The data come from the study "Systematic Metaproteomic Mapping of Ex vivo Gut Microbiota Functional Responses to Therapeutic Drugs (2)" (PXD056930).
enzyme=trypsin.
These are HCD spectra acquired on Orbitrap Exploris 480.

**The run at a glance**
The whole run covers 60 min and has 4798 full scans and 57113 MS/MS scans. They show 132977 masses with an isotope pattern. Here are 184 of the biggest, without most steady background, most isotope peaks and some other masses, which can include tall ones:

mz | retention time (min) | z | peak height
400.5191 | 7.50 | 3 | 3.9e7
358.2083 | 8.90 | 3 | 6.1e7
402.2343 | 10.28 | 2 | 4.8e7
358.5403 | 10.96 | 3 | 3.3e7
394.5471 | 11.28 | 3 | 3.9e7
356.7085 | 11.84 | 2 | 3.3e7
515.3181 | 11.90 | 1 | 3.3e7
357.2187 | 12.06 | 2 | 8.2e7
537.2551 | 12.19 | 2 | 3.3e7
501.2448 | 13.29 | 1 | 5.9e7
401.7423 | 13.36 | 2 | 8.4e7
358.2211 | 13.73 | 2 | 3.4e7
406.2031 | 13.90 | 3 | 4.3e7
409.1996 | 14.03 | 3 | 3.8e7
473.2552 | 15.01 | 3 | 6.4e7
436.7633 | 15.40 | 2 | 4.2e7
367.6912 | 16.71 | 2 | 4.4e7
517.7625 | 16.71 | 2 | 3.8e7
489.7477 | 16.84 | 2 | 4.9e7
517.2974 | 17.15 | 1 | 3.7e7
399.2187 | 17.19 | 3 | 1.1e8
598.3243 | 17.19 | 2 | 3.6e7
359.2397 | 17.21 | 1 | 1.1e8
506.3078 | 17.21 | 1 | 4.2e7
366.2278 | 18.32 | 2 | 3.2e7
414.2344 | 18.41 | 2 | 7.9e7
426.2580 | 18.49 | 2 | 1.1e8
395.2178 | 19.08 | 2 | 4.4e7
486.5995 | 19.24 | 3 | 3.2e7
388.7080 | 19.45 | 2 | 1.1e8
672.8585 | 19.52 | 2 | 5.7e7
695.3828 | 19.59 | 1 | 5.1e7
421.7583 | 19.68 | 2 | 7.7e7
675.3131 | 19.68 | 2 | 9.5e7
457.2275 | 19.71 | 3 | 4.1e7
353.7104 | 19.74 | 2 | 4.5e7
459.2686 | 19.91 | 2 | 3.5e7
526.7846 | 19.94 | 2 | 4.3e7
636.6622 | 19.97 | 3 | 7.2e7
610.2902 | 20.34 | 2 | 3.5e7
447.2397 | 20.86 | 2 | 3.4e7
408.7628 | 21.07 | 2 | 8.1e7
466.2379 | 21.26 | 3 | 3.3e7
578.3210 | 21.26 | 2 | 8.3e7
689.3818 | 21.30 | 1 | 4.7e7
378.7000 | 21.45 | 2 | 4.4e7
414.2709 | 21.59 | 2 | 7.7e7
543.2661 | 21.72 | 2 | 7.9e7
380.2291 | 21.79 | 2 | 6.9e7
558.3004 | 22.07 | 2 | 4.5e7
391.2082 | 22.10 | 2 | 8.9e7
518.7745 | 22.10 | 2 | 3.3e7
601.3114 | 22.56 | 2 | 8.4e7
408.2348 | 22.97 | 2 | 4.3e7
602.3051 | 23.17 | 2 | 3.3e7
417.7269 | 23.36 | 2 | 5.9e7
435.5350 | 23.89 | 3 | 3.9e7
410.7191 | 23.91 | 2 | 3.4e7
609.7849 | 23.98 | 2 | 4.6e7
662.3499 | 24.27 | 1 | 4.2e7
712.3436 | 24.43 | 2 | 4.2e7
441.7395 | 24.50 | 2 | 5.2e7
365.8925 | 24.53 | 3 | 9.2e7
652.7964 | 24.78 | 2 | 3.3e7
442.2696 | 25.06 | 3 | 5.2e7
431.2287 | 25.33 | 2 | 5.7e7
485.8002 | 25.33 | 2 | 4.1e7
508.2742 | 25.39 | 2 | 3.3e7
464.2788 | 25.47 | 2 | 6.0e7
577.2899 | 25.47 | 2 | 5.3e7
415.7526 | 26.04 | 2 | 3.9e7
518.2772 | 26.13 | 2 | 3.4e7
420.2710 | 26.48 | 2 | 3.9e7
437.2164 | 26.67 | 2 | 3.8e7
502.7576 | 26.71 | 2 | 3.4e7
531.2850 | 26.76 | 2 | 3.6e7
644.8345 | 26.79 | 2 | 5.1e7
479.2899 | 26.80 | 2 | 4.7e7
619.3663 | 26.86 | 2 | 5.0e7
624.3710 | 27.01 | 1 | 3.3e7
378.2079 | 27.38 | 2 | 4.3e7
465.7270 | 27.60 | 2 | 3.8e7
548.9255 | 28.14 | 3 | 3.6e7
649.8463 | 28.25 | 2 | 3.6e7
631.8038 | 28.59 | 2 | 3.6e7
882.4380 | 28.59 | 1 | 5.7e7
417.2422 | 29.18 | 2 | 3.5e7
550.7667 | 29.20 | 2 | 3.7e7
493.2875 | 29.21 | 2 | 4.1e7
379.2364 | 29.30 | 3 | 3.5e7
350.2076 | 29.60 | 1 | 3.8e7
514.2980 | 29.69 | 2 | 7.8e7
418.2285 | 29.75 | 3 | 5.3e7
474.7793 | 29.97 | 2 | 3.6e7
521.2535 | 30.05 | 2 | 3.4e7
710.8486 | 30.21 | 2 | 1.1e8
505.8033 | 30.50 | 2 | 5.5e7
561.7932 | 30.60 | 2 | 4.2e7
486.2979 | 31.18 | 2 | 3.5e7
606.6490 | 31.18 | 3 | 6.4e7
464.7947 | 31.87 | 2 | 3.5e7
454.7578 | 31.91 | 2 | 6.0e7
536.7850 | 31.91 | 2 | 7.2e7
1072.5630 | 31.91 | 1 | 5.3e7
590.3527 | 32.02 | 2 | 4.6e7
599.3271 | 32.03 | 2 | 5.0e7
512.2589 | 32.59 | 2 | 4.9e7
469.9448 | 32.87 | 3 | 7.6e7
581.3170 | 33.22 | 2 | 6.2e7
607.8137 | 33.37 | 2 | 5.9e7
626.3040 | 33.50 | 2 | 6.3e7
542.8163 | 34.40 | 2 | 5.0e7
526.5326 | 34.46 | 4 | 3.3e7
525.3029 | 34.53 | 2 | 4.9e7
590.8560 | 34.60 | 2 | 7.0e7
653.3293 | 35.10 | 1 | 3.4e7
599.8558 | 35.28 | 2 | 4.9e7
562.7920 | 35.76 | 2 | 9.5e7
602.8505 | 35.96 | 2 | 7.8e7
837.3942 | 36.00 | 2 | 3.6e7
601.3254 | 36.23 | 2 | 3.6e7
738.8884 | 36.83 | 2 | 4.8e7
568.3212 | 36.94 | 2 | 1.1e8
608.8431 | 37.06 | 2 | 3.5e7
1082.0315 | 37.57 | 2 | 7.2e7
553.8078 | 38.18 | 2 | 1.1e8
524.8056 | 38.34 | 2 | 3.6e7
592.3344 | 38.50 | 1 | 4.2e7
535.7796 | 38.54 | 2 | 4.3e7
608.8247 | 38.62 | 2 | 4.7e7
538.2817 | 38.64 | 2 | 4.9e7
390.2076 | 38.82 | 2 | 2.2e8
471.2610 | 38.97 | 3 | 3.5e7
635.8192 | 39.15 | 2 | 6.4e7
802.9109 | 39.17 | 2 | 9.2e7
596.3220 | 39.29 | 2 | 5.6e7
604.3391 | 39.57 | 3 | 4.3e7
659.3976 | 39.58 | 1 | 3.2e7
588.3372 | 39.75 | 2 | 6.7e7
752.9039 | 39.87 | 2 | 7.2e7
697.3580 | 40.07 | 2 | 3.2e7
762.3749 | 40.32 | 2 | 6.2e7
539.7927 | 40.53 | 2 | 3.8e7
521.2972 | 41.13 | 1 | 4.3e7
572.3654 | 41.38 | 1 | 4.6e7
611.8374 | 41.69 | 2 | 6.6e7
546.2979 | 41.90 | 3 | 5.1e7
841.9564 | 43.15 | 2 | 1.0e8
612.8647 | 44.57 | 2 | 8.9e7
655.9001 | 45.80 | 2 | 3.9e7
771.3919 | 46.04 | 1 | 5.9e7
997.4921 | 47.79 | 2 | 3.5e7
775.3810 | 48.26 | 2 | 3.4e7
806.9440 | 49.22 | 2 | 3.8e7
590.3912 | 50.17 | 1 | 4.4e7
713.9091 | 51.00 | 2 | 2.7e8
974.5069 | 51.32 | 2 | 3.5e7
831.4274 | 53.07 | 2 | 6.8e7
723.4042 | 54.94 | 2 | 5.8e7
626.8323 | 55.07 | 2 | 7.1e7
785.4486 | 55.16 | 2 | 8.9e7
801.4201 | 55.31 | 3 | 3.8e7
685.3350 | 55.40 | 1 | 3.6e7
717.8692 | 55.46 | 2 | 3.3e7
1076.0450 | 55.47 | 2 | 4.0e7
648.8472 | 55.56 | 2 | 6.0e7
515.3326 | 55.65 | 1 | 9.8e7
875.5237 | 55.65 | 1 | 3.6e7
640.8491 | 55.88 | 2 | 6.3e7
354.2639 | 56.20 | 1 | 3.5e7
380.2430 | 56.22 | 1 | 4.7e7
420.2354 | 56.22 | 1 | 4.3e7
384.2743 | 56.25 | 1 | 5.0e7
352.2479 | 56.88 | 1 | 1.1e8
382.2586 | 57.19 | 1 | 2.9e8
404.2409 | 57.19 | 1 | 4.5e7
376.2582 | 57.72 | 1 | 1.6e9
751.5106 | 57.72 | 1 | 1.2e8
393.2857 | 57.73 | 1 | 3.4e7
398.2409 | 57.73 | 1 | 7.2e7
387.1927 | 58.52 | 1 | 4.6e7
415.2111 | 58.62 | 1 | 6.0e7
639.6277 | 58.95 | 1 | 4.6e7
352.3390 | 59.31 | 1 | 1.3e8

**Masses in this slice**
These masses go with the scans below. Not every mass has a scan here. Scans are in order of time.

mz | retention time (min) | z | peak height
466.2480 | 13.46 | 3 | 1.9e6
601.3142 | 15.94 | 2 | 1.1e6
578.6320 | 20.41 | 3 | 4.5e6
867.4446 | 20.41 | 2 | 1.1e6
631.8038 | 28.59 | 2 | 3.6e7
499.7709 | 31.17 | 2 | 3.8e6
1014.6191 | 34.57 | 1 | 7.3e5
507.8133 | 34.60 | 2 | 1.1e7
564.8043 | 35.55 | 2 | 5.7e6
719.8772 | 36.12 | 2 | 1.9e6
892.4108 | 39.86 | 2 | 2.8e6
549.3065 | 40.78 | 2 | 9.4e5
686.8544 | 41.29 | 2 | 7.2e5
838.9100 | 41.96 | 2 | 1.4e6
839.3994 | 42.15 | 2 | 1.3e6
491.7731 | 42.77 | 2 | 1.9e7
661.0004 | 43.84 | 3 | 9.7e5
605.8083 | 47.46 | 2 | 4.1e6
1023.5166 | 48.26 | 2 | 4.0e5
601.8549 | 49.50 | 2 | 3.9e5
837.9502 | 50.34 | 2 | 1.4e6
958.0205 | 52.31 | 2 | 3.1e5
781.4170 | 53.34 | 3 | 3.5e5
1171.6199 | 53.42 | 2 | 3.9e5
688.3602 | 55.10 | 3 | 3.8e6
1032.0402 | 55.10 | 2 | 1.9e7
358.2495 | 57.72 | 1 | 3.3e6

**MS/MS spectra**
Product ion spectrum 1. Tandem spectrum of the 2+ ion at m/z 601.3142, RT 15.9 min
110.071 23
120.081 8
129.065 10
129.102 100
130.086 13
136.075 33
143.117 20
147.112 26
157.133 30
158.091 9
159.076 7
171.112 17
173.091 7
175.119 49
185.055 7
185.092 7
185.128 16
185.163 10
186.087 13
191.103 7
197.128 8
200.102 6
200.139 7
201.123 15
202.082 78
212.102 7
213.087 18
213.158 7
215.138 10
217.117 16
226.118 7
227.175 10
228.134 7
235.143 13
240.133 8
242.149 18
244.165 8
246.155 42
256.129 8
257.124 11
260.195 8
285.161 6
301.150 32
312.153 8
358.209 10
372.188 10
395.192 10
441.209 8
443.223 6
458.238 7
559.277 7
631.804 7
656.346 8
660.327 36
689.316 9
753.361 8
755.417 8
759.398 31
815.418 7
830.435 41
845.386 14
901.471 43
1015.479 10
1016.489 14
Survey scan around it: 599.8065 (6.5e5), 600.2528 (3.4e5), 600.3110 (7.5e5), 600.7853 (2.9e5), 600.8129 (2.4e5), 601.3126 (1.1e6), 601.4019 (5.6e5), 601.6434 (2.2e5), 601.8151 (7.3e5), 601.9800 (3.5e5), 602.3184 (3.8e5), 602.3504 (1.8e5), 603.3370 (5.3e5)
Top candidate: SNVAAVTTPDAR (prob. 0.99)
Peaks accounted for: y1-17 at 158.09 | y1 at 175.12 | b2-17 at 185.06 | b2 at 202.08 | internal-VAA at 242.15 | y2 at 246.16 | b3 at 301.15 | b4 at 372.19 | y4-17 at 441.21 | b5 at 443.22 | y4 at 458.24 | y5 at 559.28 | y6 at 660.33 | y7 at 759.40 | y8 at 830.44 | y9 at 901.47

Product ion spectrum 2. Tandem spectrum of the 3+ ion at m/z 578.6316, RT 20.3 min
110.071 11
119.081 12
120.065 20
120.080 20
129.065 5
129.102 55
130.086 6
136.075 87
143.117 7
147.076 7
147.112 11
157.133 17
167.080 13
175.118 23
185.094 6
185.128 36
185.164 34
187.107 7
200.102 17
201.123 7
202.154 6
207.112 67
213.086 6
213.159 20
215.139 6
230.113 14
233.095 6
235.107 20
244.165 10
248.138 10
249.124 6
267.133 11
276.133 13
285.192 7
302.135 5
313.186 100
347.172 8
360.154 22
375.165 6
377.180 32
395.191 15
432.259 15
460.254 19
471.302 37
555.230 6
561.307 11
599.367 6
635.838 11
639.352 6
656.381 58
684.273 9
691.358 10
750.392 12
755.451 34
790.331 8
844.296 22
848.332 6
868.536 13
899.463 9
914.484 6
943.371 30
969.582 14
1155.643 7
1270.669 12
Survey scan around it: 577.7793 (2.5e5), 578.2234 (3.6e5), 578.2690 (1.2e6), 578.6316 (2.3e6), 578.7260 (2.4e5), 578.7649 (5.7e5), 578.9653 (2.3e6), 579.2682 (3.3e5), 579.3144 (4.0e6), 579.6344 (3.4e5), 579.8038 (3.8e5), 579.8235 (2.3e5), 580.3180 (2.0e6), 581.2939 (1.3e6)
Top candidate: AYTQDGETLVGQPAKR (prob. 0.99)
Peaks accounted for: imm. Y at 136.08 | y1 at 175.12 | a2 at 207.11 | b2 at 235.11 | y4 at 471.30 | y12^2+ at 635.84 | y6-17 at 639.35 | y6 at 656.38 | y13-17^2+ at 691.36 | y14^2+ at 750.39 | y7 at 755.45 | b8-18 at 848.33 | y8 at 868.54 | y9 at 969.58 | y11 at 1155.64 | y12 at 1270.67

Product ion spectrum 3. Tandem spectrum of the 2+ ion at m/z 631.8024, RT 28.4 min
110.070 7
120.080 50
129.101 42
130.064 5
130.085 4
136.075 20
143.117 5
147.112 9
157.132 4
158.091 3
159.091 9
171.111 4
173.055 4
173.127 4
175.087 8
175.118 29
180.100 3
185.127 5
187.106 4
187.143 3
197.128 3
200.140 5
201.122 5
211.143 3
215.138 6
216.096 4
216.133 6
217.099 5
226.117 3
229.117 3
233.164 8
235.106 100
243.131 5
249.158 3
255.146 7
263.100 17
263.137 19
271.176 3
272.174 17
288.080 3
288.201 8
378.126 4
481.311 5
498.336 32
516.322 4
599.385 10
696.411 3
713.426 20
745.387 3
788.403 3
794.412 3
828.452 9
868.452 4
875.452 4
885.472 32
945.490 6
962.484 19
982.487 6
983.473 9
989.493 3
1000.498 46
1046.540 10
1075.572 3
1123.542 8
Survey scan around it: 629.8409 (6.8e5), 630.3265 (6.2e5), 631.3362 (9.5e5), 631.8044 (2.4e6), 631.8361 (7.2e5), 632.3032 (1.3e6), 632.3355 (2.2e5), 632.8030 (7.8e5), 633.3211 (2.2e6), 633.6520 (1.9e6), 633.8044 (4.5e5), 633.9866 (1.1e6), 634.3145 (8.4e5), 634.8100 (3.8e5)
Top candidate: DFDGDNTPIIR (prob. 0.99)
Peaks accounted for: imm. F at 120.08 | y1-17 at 158.09 | internal-DG at 173.06 | y1 at 175.12 | internal-PI at 211.14 | internal-NT at 216.10 | a2 at 235.11 | b2 at 263.10 | y2-17 at 271.18 | internal-DGD at 288.08 | y2 at 288.20 | b3 at 378.13 | y4-17 at 481.31 | y4 at 498.34 | y5 at 599.39 | y6 at 713.43 | y7 at 828.45 | y8-17 at 868.45 | y8 at 885.47 | y9-18 at 982.49 | y9-17 at 983.47 | y9 at 1000.50

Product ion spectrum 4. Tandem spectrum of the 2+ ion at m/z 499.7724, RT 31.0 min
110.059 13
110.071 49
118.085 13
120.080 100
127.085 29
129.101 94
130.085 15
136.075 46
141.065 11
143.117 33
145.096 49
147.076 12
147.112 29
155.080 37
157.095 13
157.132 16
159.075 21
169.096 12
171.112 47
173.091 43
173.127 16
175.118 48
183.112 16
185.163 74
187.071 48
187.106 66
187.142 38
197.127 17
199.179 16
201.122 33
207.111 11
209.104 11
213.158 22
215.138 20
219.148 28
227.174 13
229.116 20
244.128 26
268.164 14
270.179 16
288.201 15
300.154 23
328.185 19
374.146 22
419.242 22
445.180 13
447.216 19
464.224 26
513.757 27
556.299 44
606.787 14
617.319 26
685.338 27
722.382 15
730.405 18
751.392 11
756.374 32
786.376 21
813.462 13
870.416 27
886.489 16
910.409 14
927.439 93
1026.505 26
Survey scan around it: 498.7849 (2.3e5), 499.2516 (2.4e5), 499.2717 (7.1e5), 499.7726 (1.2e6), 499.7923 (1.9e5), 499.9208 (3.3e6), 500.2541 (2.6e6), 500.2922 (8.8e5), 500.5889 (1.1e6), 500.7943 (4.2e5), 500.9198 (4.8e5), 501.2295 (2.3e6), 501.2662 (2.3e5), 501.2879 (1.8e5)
Top candidate: VLDLIAHM[+15.9949]A (prob. 0.45)
Peaks accounted for: imm. H at 110.07 | y2-64 at 173.09 | a2 at 185.16 | b2 at 213.16 | b3 at 328.19 | y3 at 374.15 | y4 at 445.18 | y7-64 at 722.38 | y7 at 786.38

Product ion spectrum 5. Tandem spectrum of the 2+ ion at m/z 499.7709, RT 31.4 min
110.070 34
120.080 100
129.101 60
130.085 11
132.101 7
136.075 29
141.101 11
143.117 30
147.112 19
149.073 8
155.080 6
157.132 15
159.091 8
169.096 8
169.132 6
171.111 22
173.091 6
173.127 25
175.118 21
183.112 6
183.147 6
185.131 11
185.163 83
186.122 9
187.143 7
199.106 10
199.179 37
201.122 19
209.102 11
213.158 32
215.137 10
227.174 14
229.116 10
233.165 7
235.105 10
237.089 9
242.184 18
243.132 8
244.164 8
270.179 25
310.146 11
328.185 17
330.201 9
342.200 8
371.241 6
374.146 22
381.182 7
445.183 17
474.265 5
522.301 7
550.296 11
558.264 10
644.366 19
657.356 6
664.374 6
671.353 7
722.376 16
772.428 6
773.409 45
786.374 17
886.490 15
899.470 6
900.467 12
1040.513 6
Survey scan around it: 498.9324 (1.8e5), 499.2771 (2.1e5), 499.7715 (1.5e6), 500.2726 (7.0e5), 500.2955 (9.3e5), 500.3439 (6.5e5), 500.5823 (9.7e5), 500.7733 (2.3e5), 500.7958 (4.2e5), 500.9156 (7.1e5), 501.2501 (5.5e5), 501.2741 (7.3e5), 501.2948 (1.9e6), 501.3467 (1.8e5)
Top candidate: VLDLIAHM[+15.9949]A (prob. 0.99)
Peaks accounted for: imm. H at 110.07 | y2-64 at 173.09 | a2 at 185.16 | b2 at 213.16 | y2 at 237.09 | y3-64 at 310.15 | b3 at 328.19 | internal-LDL at 342.20 | y3 at 374.15 | y4 at 445.18 | y5 at 558.26 | y6 at 671.35 | y7-64 at 722.38 | y7 at 786.37 | y8 at 899.47

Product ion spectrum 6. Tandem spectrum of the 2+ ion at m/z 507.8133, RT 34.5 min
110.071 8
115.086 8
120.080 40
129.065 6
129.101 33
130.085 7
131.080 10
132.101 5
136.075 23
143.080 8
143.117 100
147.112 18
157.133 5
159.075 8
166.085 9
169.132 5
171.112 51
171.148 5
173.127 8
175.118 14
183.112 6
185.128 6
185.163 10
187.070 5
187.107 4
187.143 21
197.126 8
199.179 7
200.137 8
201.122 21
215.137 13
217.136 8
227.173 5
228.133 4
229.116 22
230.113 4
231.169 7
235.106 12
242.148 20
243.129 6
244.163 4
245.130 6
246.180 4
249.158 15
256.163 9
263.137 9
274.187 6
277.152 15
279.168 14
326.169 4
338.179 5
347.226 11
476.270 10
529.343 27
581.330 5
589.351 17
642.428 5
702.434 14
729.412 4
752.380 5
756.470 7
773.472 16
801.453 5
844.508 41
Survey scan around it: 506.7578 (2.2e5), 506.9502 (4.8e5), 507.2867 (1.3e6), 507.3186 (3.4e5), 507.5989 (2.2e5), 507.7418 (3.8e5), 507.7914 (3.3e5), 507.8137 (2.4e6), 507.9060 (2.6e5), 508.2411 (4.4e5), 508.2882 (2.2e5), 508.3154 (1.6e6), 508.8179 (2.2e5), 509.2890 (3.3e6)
Top candidate: AVAALLETVK (prob. 0.99)
Peaks accounted for: y1-18 at 129.10 | y1-17 at 130.09 | a2 at 143.12 | y1 at 147.11 | b2 at 171.11 | b3 at 242.15 | y2 at 246.18 | internal-AAL at 256.16 | y3 at 347.23 | y4 at 476.27 | y5 at 589.35 | y6 at 702.43 | y7 at 773.47 | y8 at 844.51

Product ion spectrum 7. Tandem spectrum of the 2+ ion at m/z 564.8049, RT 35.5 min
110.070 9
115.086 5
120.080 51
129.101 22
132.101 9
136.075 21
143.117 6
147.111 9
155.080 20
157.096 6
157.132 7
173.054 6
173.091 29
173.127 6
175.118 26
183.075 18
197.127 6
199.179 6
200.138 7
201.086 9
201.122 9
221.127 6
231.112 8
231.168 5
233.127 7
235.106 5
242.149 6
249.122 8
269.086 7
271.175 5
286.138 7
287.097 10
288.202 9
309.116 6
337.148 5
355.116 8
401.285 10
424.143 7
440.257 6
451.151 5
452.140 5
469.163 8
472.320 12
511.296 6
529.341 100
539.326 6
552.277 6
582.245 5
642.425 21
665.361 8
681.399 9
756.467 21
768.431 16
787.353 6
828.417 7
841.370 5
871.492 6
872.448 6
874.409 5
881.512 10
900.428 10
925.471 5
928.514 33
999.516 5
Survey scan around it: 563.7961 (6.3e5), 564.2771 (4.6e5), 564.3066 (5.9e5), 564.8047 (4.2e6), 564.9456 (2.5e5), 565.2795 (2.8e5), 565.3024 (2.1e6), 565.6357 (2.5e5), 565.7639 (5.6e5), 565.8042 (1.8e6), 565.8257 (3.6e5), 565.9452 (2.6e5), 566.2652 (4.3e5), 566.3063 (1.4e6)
Top candidate: EAGDNIGALLR (prob. 0.99)
Peaks accounted for: internal-GD at 173.05 | a2 at 173.09 | y1 at 175.12 | b2-18 at 183.08 | b2 at 201.09 | internal-IGA at 242.15 | y2-17 at 271.18 | internal-GDN at 287.10 | y2 at 288.20 | y3 at 401.29 | b5-18 at 469.16 | y4 at 472.32 | y5 at 529.34 | b6-18 at 582.25 | y6 at 642.43 | y7 at 756.47 | y8 at 871.49 | y9 at 928.51

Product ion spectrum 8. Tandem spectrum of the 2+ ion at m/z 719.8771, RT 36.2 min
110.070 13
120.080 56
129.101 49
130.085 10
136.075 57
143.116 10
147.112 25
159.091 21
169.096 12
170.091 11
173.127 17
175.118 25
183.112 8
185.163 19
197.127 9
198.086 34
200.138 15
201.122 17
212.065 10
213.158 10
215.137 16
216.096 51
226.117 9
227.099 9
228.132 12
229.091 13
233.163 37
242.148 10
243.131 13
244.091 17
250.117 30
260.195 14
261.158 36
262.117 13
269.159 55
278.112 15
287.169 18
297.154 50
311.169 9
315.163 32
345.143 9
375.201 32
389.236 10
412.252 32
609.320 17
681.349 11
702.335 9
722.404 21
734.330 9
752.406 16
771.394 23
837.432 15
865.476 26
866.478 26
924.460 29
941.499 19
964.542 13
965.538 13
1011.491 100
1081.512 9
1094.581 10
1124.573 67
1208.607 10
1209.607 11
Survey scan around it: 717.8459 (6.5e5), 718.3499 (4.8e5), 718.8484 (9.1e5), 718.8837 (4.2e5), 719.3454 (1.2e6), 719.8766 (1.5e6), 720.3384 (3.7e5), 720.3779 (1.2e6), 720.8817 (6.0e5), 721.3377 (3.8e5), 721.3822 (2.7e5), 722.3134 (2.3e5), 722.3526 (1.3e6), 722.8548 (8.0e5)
Top candidate: GGTVISSDLGYELK (prob. 0.99)
Peaks accounted for: y1-18 at 129.10 | y1-17 at 130.09 | imm. Y at 136.08 | y1 at 147.11 | b3-18 at 198.09 | b3 at 216.10 | y2 at 260.20 | a4 at 287.17 | b4-18 at 297.15 | b4 at 315.16 | y3 at 389.24 | y5 at 609.32 | y6 at 722.40 | y7 at 837.43 | y8 at 924.46 | y9 at 1011.49 | y10 at 1124.57

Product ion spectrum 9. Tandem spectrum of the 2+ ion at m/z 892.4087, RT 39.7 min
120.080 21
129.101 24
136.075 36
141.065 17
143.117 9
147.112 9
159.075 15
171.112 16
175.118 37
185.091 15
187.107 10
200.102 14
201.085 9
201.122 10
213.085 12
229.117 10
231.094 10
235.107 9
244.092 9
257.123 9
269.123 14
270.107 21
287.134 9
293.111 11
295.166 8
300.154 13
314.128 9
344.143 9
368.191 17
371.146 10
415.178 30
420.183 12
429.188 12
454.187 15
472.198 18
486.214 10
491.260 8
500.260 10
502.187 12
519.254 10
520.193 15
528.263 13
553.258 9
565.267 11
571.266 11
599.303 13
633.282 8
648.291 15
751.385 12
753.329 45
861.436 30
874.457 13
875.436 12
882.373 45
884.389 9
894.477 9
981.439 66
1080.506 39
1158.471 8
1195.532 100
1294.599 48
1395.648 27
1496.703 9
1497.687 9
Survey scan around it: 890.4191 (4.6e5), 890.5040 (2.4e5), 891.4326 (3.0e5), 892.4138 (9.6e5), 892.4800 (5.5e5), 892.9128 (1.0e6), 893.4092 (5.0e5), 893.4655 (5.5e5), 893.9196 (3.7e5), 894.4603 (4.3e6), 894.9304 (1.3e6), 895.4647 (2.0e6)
Top candidate: GTETTVDVVEGMQFDR (prob. 0.99)
Peaks accounted for: imm. F at 120.08 | b2-18 at 141.07 | b2 at 159.08 | y1 at 175.12 | internal-TV at 201.12 | internal-TE-18 at 213.09 | internal-VE at 229.12 | internal-TE at 231.09 | b3-18 at 270.11 | y3-17 at 420.18 | b5-18 at 472.20 | y4 at 565.27 | b6-18 at 571.27 | y6 at 753.33 | y7 at 882.37 | y8 at 981.44 | y9 at 1080.51 | y10 at 1195.53 | y11 at 1294.60 | y12 at 1395.65 | y13 at 1496.70

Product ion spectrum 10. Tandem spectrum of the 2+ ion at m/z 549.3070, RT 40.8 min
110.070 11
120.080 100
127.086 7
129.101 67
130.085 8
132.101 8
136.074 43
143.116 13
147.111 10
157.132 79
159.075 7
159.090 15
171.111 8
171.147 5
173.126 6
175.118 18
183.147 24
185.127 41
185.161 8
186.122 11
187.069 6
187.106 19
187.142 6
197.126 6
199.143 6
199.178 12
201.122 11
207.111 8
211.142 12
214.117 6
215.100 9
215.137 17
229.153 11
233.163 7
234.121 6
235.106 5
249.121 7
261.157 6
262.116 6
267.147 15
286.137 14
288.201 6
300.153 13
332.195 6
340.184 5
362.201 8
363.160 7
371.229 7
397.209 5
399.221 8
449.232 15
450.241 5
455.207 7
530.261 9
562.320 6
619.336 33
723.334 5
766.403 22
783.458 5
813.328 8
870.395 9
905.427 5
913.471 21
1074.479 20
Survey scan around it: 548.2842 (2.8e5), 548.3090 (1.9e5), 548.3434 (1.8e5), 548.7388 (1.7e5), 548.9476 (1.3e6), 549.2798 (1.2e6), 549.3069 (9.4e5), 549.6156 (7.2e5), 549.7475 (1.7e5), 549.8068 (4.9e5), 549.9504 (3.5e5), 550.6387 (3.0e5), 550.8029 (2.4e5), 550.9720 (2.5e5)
Top candidate: AIFFGLSGTGK (prob. 0.80); else ALFFGLSGTGK (prob. 0.05)
Leucine and isoleucine cannot be told apart here.
Peaks accounted for (first sequence): imm. F at 120.08 | y1-18 at 129.10 | y1-17 at 130.09 | internal-GL-28 at 143.12 | y1 at 147.11 | a2 at 157.13 | internal-GT at 159.08 | internal-GL at 171.11 | internal-LS-28 at 173.13 | b2 at 185.13 | y2-18 at 186.12 | y2-17 at 187.11 | internal-LS at 201.12 | internal-IF-28 at 233.16 | internal-IF at 261.16 | b3 at 332.20 | y4 at 362.20 | y5 at 449.23 | y6 at 562.32 | y7 at 619.34 | y8 at 766.40 | y9 at 913.47

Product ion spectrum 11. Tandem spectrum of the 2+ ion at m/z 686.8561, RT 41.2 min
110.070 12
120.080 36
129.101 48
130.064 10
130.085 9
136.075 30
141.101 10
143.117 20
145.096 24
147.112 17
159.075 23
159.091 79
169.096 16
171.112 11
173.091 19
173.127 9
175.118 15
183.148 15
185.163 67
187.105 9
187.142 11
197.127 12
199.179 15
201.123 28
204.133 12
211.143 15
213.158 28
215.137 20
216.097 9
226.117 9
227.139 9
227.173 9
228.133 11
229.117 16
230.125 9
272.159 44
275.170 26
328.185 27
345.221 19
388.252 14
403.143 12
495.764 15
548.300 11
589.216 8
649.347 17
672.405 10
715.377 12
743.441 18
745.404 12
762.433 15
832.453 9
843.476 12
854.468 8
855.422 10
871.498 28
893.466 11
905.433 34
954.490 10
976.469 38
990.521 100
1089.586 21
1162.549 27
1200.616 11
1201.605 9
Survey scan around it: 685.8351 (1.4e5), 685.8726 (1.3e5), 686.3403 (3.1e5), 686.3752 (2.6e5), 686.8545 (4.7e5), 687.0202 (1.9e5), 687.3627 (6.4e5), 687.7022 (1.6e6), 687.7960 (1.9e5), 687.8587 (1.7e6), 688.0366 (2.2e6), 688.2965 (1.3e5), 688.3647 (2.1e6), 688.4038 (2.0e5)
Top candidate: TADDVQALVDGIR (prob. 0.90)
Peaks accounted for: a2 at 145.10 | b2 at 173.09 | y1 at 175.12 | y6-17^2+ at 328.19 | y3 at 345.22 | b4 at 403.14 | y6 at 672.41 | y7 at 743.44 | y8-17 at 854.47 | y8 at 871.50 | y11 at 1200.62

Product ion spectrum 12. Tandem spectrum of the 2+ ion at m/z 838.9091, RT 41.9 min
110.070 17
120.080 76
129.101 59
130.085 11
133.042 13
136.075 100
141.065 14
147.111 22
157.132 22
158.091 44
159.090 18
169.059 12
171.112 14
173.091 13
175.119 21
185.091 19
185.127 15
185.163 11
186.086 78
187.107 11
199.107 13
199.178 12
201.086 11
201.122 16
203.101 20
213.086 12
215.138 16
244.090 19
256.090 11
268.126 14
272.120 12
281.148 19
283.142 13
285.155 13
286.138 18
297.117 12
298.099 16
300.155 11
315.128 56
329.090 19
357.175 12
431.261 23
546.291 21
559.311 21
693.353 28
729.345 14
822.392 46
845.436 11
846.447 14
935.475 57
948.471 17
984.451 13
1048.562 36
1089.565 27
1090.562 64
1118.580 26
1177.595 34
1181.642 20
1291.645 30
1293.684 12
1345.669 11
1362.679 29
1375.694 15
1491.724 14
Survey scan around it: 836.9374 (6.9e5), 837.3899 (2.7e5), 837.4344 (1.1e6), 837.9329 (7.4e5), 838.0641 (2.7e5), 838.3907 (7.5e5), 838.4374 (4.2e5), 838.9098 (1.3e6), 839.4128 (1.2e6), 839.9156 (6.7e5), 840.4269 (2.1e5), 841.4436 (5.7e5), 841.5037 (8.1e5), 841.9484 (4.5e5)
Top candidate: NAEANELLEFDNGIK (prob. 0.99)
Peaks accounted for: imm. F at 120.08 | y1-18 at 129.10 | y1-17 at 130.09 | y1 at 147.11 | a2 at 158.09 | b2-17 at 169.06 | internal-GI at 171.11 | internal-AE-28 at 173.09 | b2 at 186.09 | internal-AE at 201.09 | internal-NE at 244.09 | internal-AEA at 272.12 | internal-NGI at 285.16 | b3-18 at 297.12 | b3-17 at 298.10 | b3 at 315.13 | internal-NEL at 357.18 | y4 at 431.26 | y6 at 693.35 | y7 at 822.39 | y8 at 935.48 | b9 at 984.45 | y9 at 1048.56 | y10 at 1177.60 | y11 at 1291.65 | y12 at 1362.68 | y13 at 1491.72

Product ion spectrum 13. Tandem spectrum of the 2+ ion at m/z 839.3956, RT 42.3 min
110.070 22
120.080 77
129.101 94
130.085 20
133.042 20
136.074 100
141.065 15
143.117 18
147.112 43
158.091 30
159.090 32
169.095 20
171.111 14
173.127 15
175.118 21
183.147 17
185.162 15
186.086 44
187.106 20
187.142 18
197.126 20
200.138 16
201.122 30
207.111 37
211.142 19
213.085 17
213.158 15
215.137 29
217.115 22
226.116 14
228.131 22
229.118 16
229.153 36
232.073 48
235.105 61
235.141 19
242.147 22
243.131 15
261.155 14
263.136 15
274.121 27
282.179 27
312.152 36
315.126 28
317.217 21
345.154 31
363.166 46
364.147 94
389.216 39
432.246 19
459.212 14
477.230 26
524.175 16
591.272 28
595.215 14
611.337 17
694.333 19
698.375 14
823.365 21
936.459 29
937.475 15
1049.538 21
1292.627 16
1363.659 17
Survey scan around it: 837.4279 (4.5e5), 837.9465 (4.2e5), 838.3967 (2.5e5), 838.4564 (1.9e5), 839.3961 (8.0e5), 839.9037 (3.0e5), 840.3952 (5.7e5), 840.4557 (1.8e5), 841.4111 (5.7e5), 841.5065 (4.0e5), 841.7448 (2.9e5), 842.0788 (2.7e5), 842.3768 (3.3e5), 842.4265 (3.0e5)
Relative to scan 12, this peptide measures about 0.97 Da heavier. Recurring here: scan 12's b2, b3 and y1. Moved by the same mass: that scan's y6 to 694.33, y7 to 823.37, y8 to 936.46, y9 to 1049.54, y11 to 1292.63.
Top candidate: NAEANELLEFDN[+0.9840]GIK (prob. 0.90)
Peaks accounted for: imm. F at 120.08 | y1-18 at 129.10 | y1-17 at 130.09 | y1 at 147.11 | a2 at 158.09 | b2 at 186.09 | b3 at 315.13 | y3 at 317.22 | y4 at 432.25 | y6 at 694.33 | y7 at 823.37 | y8 at 936.46 | y9 at 1049.54 | y11 at 1292.63 | y12 at 1363.66

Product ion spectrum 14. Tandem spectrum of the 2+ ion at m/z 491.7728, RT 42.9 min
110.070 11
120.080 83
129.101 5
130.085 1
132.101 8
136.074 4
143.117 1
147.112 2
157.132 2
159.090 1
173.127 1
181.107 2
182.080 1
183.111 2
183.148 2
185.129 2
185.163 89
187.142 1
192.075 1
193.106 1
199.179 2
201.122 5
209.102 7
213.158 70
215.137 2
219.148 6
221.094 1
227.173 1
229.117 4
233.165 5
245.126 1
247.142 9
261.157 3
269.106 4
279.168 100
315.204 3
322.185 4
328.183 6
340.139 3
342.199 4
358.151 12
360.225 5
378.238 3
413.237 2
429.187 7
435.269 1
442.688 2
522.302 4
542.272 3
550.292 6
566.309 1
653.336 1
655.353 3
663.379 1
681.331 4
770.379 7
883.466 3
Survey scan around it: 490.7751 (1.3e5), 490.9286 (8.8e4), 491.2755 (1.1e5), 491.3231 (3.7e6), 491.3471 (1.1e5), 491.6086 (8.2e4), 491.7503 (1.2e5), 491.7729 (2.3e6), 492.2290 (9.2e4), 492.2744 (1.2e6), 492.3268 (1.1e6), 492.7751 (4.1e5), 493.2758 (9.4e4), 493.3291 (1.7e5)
Compared with scan 5, this peptide measures about 16.00 Da lighter. Shared peaks include that scan's b2 and b3. Shifted by that mass: that scan's y2 to 221.09, y3 to 358.15, y4 to 429.19, y5 to 542.27, y6 to 655.35.
Top candidate: VLDLIAHMA (prob. 0.99)
Peaks accounted for: imm. H at 110.07 | internal-AH-28 at 181.11 | a2 at 185.16 | internal-LI-28 at 199.18 | internal-LD-28 at 201.12 | internal-AH at 209.10 | b2 at 213.16 | y2 at 221.09 | internal-LI at 227.17 | internal-LD at 229.12 | internal-HM at 269.11 | internal-IAH at 322.19 | b3 at 328.18 | y3-18 at 340.14 | internal-LDL at 342.20 | y3 at 358.15 | internal-DLIA at 413.24 | y4 at 429.19 | internal-LIAH at 435.27 | y5 at 542.27 | y6 at 655.35 | y7 at 770.38 | y8 at 883.47

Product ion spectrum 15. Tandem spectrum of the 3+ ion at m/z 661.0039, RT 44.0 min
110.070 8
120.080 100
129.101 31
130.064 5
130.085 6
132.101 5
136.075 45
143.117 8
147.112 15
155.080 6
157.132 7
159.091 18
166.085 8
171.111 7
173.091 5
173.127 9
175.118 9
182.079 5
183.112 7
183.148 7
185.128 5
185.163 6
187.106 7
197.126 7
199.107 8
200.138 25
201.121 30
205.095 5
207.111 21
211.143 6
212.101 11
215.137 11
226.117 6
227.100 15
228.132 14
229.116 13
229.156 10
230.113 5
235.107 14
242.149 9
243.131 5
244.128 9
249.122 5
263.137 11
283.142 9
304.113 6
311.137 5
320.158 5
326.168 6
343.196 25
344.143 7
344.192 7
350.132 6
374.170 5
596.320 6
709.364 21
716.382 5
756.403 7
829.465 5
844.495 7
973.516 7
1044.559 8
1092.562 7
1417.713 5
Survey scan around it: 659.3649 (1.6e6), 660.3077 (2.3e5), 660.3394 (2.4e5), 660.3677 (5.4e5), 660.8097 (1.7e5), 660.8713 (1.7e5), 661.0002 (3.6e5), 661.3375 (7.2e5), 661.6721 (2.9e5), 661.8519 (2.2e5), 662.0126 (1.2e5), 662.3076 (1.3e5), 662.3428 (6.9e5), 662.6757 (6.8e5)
Top candidate: FSTDLPEFAEAEKAVQAK (prob. 0.90)
Peaks accounted for: imm. F at 120.08 | y1-18 at 129.10 | y1-17 at 130.09 | y1 at 147.11 | y2-18 at 200.14 | y2-17 at 201.12 | a2 at 207.11 | b2 at 235.11 | internal-STD at 304.11 | internal-DLP at 326.17 | internal-PEF at 374.17 | y11^2+ at 596.32 | y13^2+ at 709.36 | y8 at 844.50 | y9 at 973.52 | y10 at 1044.56 | y13 at 1417.71

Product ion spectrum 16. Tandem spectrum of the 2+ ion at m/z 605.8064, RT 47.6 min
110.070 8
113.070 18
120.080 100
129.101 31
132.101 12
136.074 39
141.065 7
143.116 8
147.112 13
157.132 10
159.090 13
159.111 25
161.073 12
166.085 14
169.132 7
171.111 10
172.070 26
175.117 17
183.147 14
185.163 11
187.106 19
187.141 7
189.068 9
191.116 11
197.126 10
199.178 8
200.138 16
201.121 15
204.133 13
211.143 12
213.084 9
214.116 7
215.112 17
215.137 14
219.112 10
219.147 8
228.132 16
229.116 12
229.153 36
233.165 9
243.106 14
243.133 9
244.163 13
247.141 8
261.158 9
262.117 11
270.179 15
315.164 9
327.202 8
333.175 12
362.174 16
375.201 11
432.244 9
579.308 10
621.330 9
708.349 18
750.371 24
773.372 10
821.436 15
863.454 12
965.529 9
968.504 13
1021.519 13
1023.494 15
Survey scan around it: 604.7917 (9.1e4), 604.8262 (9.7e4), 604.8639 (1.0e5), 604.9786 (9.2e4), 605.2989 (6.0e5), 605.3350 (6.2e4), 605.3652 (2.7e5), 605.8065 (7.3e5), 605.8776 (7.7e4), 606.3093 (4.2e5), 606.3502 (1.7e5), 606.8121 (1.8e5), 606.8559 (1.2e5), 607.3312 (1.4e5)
Top candidate: GGGAFLEFVEGK (prob. 0.99)
Peaks accounted for: imm. F at 120.08 | y1-18 at 129.10 | y1 at 147.11 | b3 at 172.07 | y2-17 at 187.11 | y2 at 204.13 | a4 at 215.11 | b4 at 243.11 | y3-18 at 315.16 | y3 at 333.18 | y4 at 432.24 | y5 at 579.31 | y6 at 708.35 | y7 at 821.44 | y8 at 968.50 | y9-18 at 1021.52

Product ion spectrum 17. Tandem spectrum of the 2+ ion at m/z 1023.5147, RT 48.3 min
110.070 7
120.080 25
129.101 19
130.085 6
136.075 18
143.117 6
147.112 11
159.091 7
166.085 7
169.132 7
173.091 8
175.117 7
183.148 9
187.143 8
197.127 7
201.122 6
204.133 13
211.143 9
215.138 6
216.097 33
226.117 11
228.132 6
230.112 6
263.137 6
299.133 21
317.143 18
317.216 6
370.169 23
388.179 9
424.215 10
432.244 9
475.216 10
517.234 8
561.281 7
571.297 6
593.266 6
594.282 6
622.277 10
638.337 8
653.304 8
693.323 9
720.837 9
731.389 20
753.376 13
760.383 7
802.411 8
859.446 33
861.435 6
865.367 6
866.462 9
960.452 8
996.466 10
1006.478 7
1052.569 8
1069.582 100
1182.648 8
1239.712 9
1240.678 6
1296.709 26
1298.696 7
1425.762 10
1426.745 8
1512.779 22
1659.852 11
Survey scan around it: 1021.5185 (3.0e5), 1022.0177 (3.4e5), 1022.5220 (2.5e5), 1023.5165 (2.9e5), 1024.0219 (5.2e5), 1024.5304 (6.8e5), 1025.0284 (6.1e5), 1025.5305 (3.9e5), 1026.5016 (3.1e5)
Top candidate: unassigned

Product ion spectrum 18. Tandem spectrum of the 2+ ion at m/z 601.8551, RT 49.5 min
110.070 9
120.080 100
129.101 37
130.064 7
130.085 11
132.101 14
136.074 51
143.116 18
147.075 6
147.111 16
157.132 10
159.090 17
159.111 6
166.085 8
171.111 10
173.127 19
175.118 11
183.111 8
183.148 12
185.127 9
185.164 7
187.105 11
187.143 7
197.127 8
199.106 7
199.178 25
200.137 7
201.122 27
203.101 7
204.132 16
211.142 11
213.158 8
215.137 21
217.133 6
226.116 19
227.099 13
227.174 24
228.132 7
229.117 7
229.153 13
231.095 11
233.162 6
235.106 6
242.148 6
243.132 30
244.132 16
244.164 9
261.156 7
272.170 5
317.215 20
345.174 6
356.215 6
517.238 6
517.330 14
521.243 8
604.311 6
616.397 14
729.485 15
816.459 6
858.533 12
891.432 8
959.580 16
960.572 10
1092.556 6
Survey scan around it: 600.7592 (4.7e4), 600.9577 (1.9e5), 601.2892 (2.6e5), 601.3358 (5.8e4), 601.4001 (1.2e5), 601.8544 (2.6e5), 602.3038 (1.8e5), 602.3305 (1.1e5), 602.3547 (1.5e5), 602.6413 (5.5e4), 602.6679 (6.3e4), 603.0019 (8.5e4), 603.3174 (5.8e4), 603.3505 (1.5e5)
Top candidate: GSVTELVSILGK (prob. 0.99)
Peaks accounted for: y1-18 at 129.10 | y1-17 at 130.09 | y1 at 147.11 | y2-17 at 187.11 | y2 at 204.13 | b3-18 at 226.12 | b3 at 244.13 | y3 at 317.22 | b4 at 345.17 | y5 at 517.33 | y6 at 616.40 | y7 at 729.49 | y8 at 858.53 | y9 at 959.58

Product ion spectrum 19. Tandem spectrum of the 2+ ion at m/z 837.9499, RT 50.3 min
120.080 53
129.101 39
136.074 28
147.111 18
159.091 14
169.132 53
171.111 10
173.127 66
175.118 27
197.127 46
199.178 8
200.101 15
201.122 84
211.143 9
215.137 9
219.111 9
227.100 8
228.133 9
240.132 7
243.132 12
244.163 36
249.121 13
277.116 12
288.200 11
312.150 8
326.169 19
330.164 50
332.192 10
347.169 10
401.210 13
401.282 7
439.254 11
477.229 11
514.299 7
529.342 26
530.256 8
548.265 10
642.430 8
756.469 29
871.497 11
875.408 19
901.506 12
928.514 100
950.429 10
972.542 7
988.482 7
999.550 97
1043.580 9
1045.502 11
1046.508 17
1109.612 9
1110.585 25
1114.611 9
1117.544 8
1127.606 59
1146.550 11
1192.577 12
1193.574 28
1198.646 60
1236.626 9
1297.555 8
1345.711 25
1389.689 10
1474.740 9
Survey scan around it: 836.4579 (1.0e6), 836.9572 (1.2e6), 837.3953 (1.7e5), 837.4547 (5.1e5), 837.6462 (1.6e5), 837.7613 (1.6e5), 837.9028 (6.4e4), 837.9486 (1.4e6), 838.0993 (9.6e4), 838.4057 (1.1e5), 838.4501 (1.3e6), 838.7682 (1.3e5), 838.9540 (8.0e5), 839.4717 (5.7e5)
Top candidate: no reliable match

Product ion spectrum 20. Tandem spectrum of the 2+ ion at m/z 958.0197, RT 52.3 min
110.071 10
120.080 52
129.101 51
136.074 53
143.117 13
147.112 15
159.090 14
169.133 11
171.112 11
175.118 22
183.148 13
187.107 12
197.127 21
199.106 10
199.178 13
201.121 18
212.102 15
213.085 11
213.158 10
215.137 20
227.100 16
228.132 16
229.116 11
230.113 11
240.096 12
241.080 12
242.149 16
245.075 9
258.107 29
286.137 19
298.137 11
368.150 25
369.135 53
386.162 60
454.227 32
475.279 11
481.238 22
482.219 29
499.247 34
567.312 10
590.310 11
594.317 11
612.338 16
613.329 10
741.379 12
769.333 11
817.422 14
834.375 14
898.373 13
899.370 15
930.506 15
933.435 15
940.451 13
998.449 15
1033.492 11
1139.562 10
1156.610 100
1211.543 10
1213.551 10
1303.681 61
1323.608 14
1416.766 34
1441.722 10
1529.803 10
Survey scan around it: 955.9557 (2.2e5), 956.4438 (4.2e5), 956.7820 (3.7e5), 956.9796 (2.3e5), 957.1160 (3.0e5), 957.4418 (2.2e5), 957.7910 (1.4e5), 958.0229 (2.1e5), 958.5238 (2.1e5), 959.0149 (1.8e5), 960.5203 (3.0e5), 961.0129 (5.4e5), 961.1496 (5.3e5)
Top candidate: QEQIIFPEINIDNITK (prob. 0.90)
Peaks accounted for: imm. F at 120.08 | y1-18 at 129.10 | y1 at 147.11 | internal-IT-18 at 197.13 | internal-PE-28 at 199.11 | internal-ID-28 at 201.12 | internal-IT at 215.14 | internal-PE at 227.10 | internal-IN at 228.13 | internal-ID at 229.12 | a2 at 230.11 | b2-18 at 240.10 | b2-17 at 241.08 | internal-QI at 242.15 | b2 at 258.11 | b3-18 at 368.15 | b3-17 at 369.14 | b3 at 386.16 | internal-PEIN at 454.23 | y4 at 475.28 | b4-18 at 481.24 | b4-17 at 482.22 | b4 at 499.25 | internal-PEINI at 567.31 | y5 at 590.31 | b5-18 at 594.32 | y10 at 1156.61 | y11 at 1303.68 | y12 at 1416.77

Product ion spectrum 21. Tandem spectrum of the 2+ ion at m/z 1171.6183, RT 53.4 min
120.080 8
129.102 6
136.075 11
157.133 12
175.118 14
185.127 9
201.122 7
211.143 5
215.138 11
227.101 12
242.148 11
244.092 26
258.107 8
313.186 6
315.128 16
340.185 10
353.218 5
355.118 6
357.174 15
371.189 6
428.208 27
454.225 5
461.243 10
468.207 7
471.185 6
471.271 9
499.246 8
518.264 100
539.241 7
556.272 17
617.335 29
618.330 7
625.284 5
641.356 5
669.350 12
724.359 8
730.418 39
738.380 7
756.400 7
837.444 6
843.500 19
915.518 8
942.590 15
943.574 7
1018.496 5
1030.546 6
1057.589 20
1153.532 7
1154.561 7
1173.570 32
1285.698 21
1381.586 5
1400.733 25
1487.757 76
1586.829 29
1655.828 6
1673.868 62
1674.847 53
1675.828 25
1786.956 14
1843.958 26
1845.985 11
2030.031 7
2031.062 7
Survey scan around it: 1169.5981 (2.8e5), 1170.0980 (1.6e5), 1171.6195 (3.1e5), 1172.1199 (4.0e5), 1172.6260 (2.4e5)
Top candidate: ALQDAGLSVSDIDDVILVGGQTR (prob. 0.99)
Peaks accounted for: a2 at 157.13 | y1 at 175.12 | b2 at 185.13 | internal-LS at 201.12 | internal-LQ at 242.15 | internal-QD at 244.09 | b3 at 313.19 | internal-QDA at 315.13 | internal-LQD at 357.17 | b4 at 428.21 | y4 at 461.24 | b5 at 499.25 | y5 at 518.26 | b6-17 at 539.24 | b6 at 556.27 | y6 at 617.34 | a7 at 641.36 | b7 at 669.35 | y7 at 730.42 | b8-18 at 738.38 | b8 at 756.40 | y16^2+ at 837.44 | y8 at 843.50 | y10 at 1057.59 | y12 at 1285.70 | y13 at 1400.73 | y14 at 1487.76 | y15 at 1586.83 | y16-18 at 1655.83 | y16 at 1673.87 | y17 at 1786.96 | y18 at 1843.96 | y20 at 2030.03

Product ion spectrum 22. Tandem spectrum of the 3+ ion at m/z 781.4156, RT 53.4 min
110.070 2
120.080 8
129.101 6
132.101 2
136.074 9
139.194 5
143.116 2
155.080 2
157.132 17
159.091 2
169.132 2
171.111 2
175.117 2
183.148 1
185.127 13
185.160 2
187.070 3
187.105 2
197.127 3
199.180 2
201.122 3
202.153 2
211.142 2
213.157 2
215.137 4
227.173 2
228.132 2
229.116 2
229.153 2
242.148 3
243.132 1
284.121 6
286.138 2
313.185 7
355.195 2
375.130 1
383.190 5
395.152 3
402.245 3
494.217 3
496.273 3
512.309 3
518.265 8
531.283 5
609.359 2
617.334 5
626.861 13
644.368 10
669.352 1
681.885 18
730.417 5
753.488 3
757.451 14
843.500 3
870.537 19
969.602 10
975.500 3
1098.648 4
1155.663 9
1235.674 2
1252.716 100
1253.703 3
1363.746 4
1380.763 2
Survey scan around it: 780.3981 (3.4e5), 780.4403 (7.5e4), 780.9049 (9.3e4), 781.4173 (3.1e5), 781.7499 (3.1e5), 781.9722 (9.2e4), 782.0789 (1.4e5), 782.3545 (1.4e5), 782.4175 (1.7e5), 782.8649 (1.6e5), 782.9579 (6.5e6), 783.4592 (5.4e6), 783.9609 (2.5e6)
The same neutral mass as scan 21, in a different charge state and at about the same time. Shared peaks include scan 21's b2, b3, b7, y1, y5, y6, y7 and y8.
Top candidate: ALQDAGLSVSDIDDVILVGGQTR (prob. 0.90)
Peaks accounted for: a2 at 157.13 | y1 at 175.12 | b2 at 185.13 | b3 at 313.19 | y5 at 518.27 | y6 at 617.33 | b7 at 669.35 | y7 at 730.42 | y8 at 843.50

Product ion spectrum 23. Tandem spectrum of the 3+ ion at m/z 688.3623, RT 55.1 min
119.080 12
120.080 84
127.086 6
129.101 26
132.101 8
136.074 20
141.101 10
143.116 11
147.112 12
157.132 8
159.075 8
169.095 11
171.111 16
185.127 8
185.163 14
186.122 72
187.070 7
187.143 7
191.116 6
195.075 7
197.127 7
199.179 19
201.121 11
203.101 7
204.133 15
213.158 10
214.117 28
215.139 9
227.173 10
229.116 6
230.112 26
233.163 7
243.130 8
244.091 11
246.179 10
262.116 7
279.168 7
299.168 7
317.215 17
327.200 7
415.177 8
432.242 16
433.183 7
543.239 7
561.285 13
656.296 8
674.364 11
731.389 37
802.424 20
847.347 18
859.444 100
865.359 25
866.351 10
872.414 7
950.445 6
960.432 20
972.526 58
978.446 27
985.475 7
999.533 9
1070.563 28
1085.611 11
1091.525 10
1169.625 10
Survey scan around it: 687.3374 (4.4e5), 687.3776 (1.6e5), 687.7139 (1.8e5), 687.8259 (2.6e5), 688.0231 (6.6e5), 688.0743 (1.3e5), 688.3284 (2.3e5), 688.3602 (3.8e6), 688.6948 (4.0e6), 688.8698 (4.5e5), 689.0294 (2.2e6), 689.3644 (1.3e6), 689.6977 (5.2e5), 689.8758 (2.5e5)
Top candidate: TQSAFSEGGLIIGAGLEDLGK (prob. 0.99)
Peaks accounted for: imm. F at 120.08 | y1-18 at 129.10 | internal-GL-28 at 143.12 | y1 at 147.11 | internal-SA at 159.08 | internal-GL at 171.11 | y2-18 at 186.12 | internal-EG at 187.07 | internal-LI-28 at 199.18 | internal-DL-28 at 201.12 | y2 at 204.13 | internal-LE-28 at 215.14 | internal-LI at 227.17 | internal-DL at 229.12 | b2 at 230.11 | internal-LE at 243.13 | internal-EGG at 244.09 | internal-IGAG at 299.17 | y3 at 317.22 | internal-GLED at 415.18 | y4 at 432.24 | y5 at 561.29 | y6 at 674.36 | y7 at 731.39 | y8 at 802.42 | b9-18 at 847.35 | y9 at 859.44 | b9 at 865.36 | a10 at 950.45 | b10-18 at 960.43 | y10 at 972.53 | b10 at 978.45 | y11 at 1085.61 | b11 at 1091.53

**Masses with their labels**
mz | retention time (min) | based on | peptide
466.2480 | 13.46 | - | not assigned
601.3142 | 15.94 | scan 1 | SNVAAVTTPDAR
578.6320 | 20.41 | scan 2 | AYTQDGETLVGQPAKR
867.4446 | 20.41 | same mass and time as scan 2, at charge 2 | AYTQDGETLVGQPAKR
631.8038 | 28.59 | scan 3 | DFDGDNTPIIR
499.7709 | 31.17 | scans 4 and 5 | VLDLIAHM[+15.9949]A
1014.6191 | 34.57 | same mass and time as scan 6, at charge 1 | AVAALLETVK
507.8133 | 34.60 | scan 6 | AVAALLETVK
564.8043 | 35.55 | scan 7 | EAGDNIGALLR
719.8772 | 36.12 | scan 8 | GGTVISSDLGYELK
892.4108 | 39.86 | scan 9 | GTETTVDVVEGMQFDR
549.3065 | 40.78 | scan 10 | AIFFGLSGTGK (I or L uncertain)
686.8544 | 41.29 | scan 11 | TADDVQALVDGIR
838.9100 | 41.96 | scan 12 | NAEANELLEFDNGIK
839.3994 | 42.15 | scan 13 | NAEANELLEFDN[+0.9840]GIK
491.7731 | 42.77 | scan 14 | VLDLIAHMA
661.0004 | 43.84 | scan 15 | FSTDLPEFAEAEKAVQAK
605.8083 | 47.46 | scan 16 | GGGAFLEFVEGK
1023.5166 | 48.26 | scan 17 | not assigned
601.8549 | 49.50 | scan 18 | GSVTELVSILGK
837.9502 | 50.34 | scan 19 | not assigned
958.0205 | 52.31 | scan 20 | QEQIIFPEINIDNITK
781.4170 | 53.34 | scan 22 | ALQDAGLSVSDIDDVILVGGQTR
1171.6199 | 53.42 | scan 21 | ALQDAGLSVSDIDDVILVGGQTR
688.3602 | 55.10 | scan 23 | TQSAFSEGGLIIGAGLEDLGK
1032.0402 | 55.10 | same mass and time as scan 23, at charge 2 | TQSAFSEGGLIIGAGLEDLGK
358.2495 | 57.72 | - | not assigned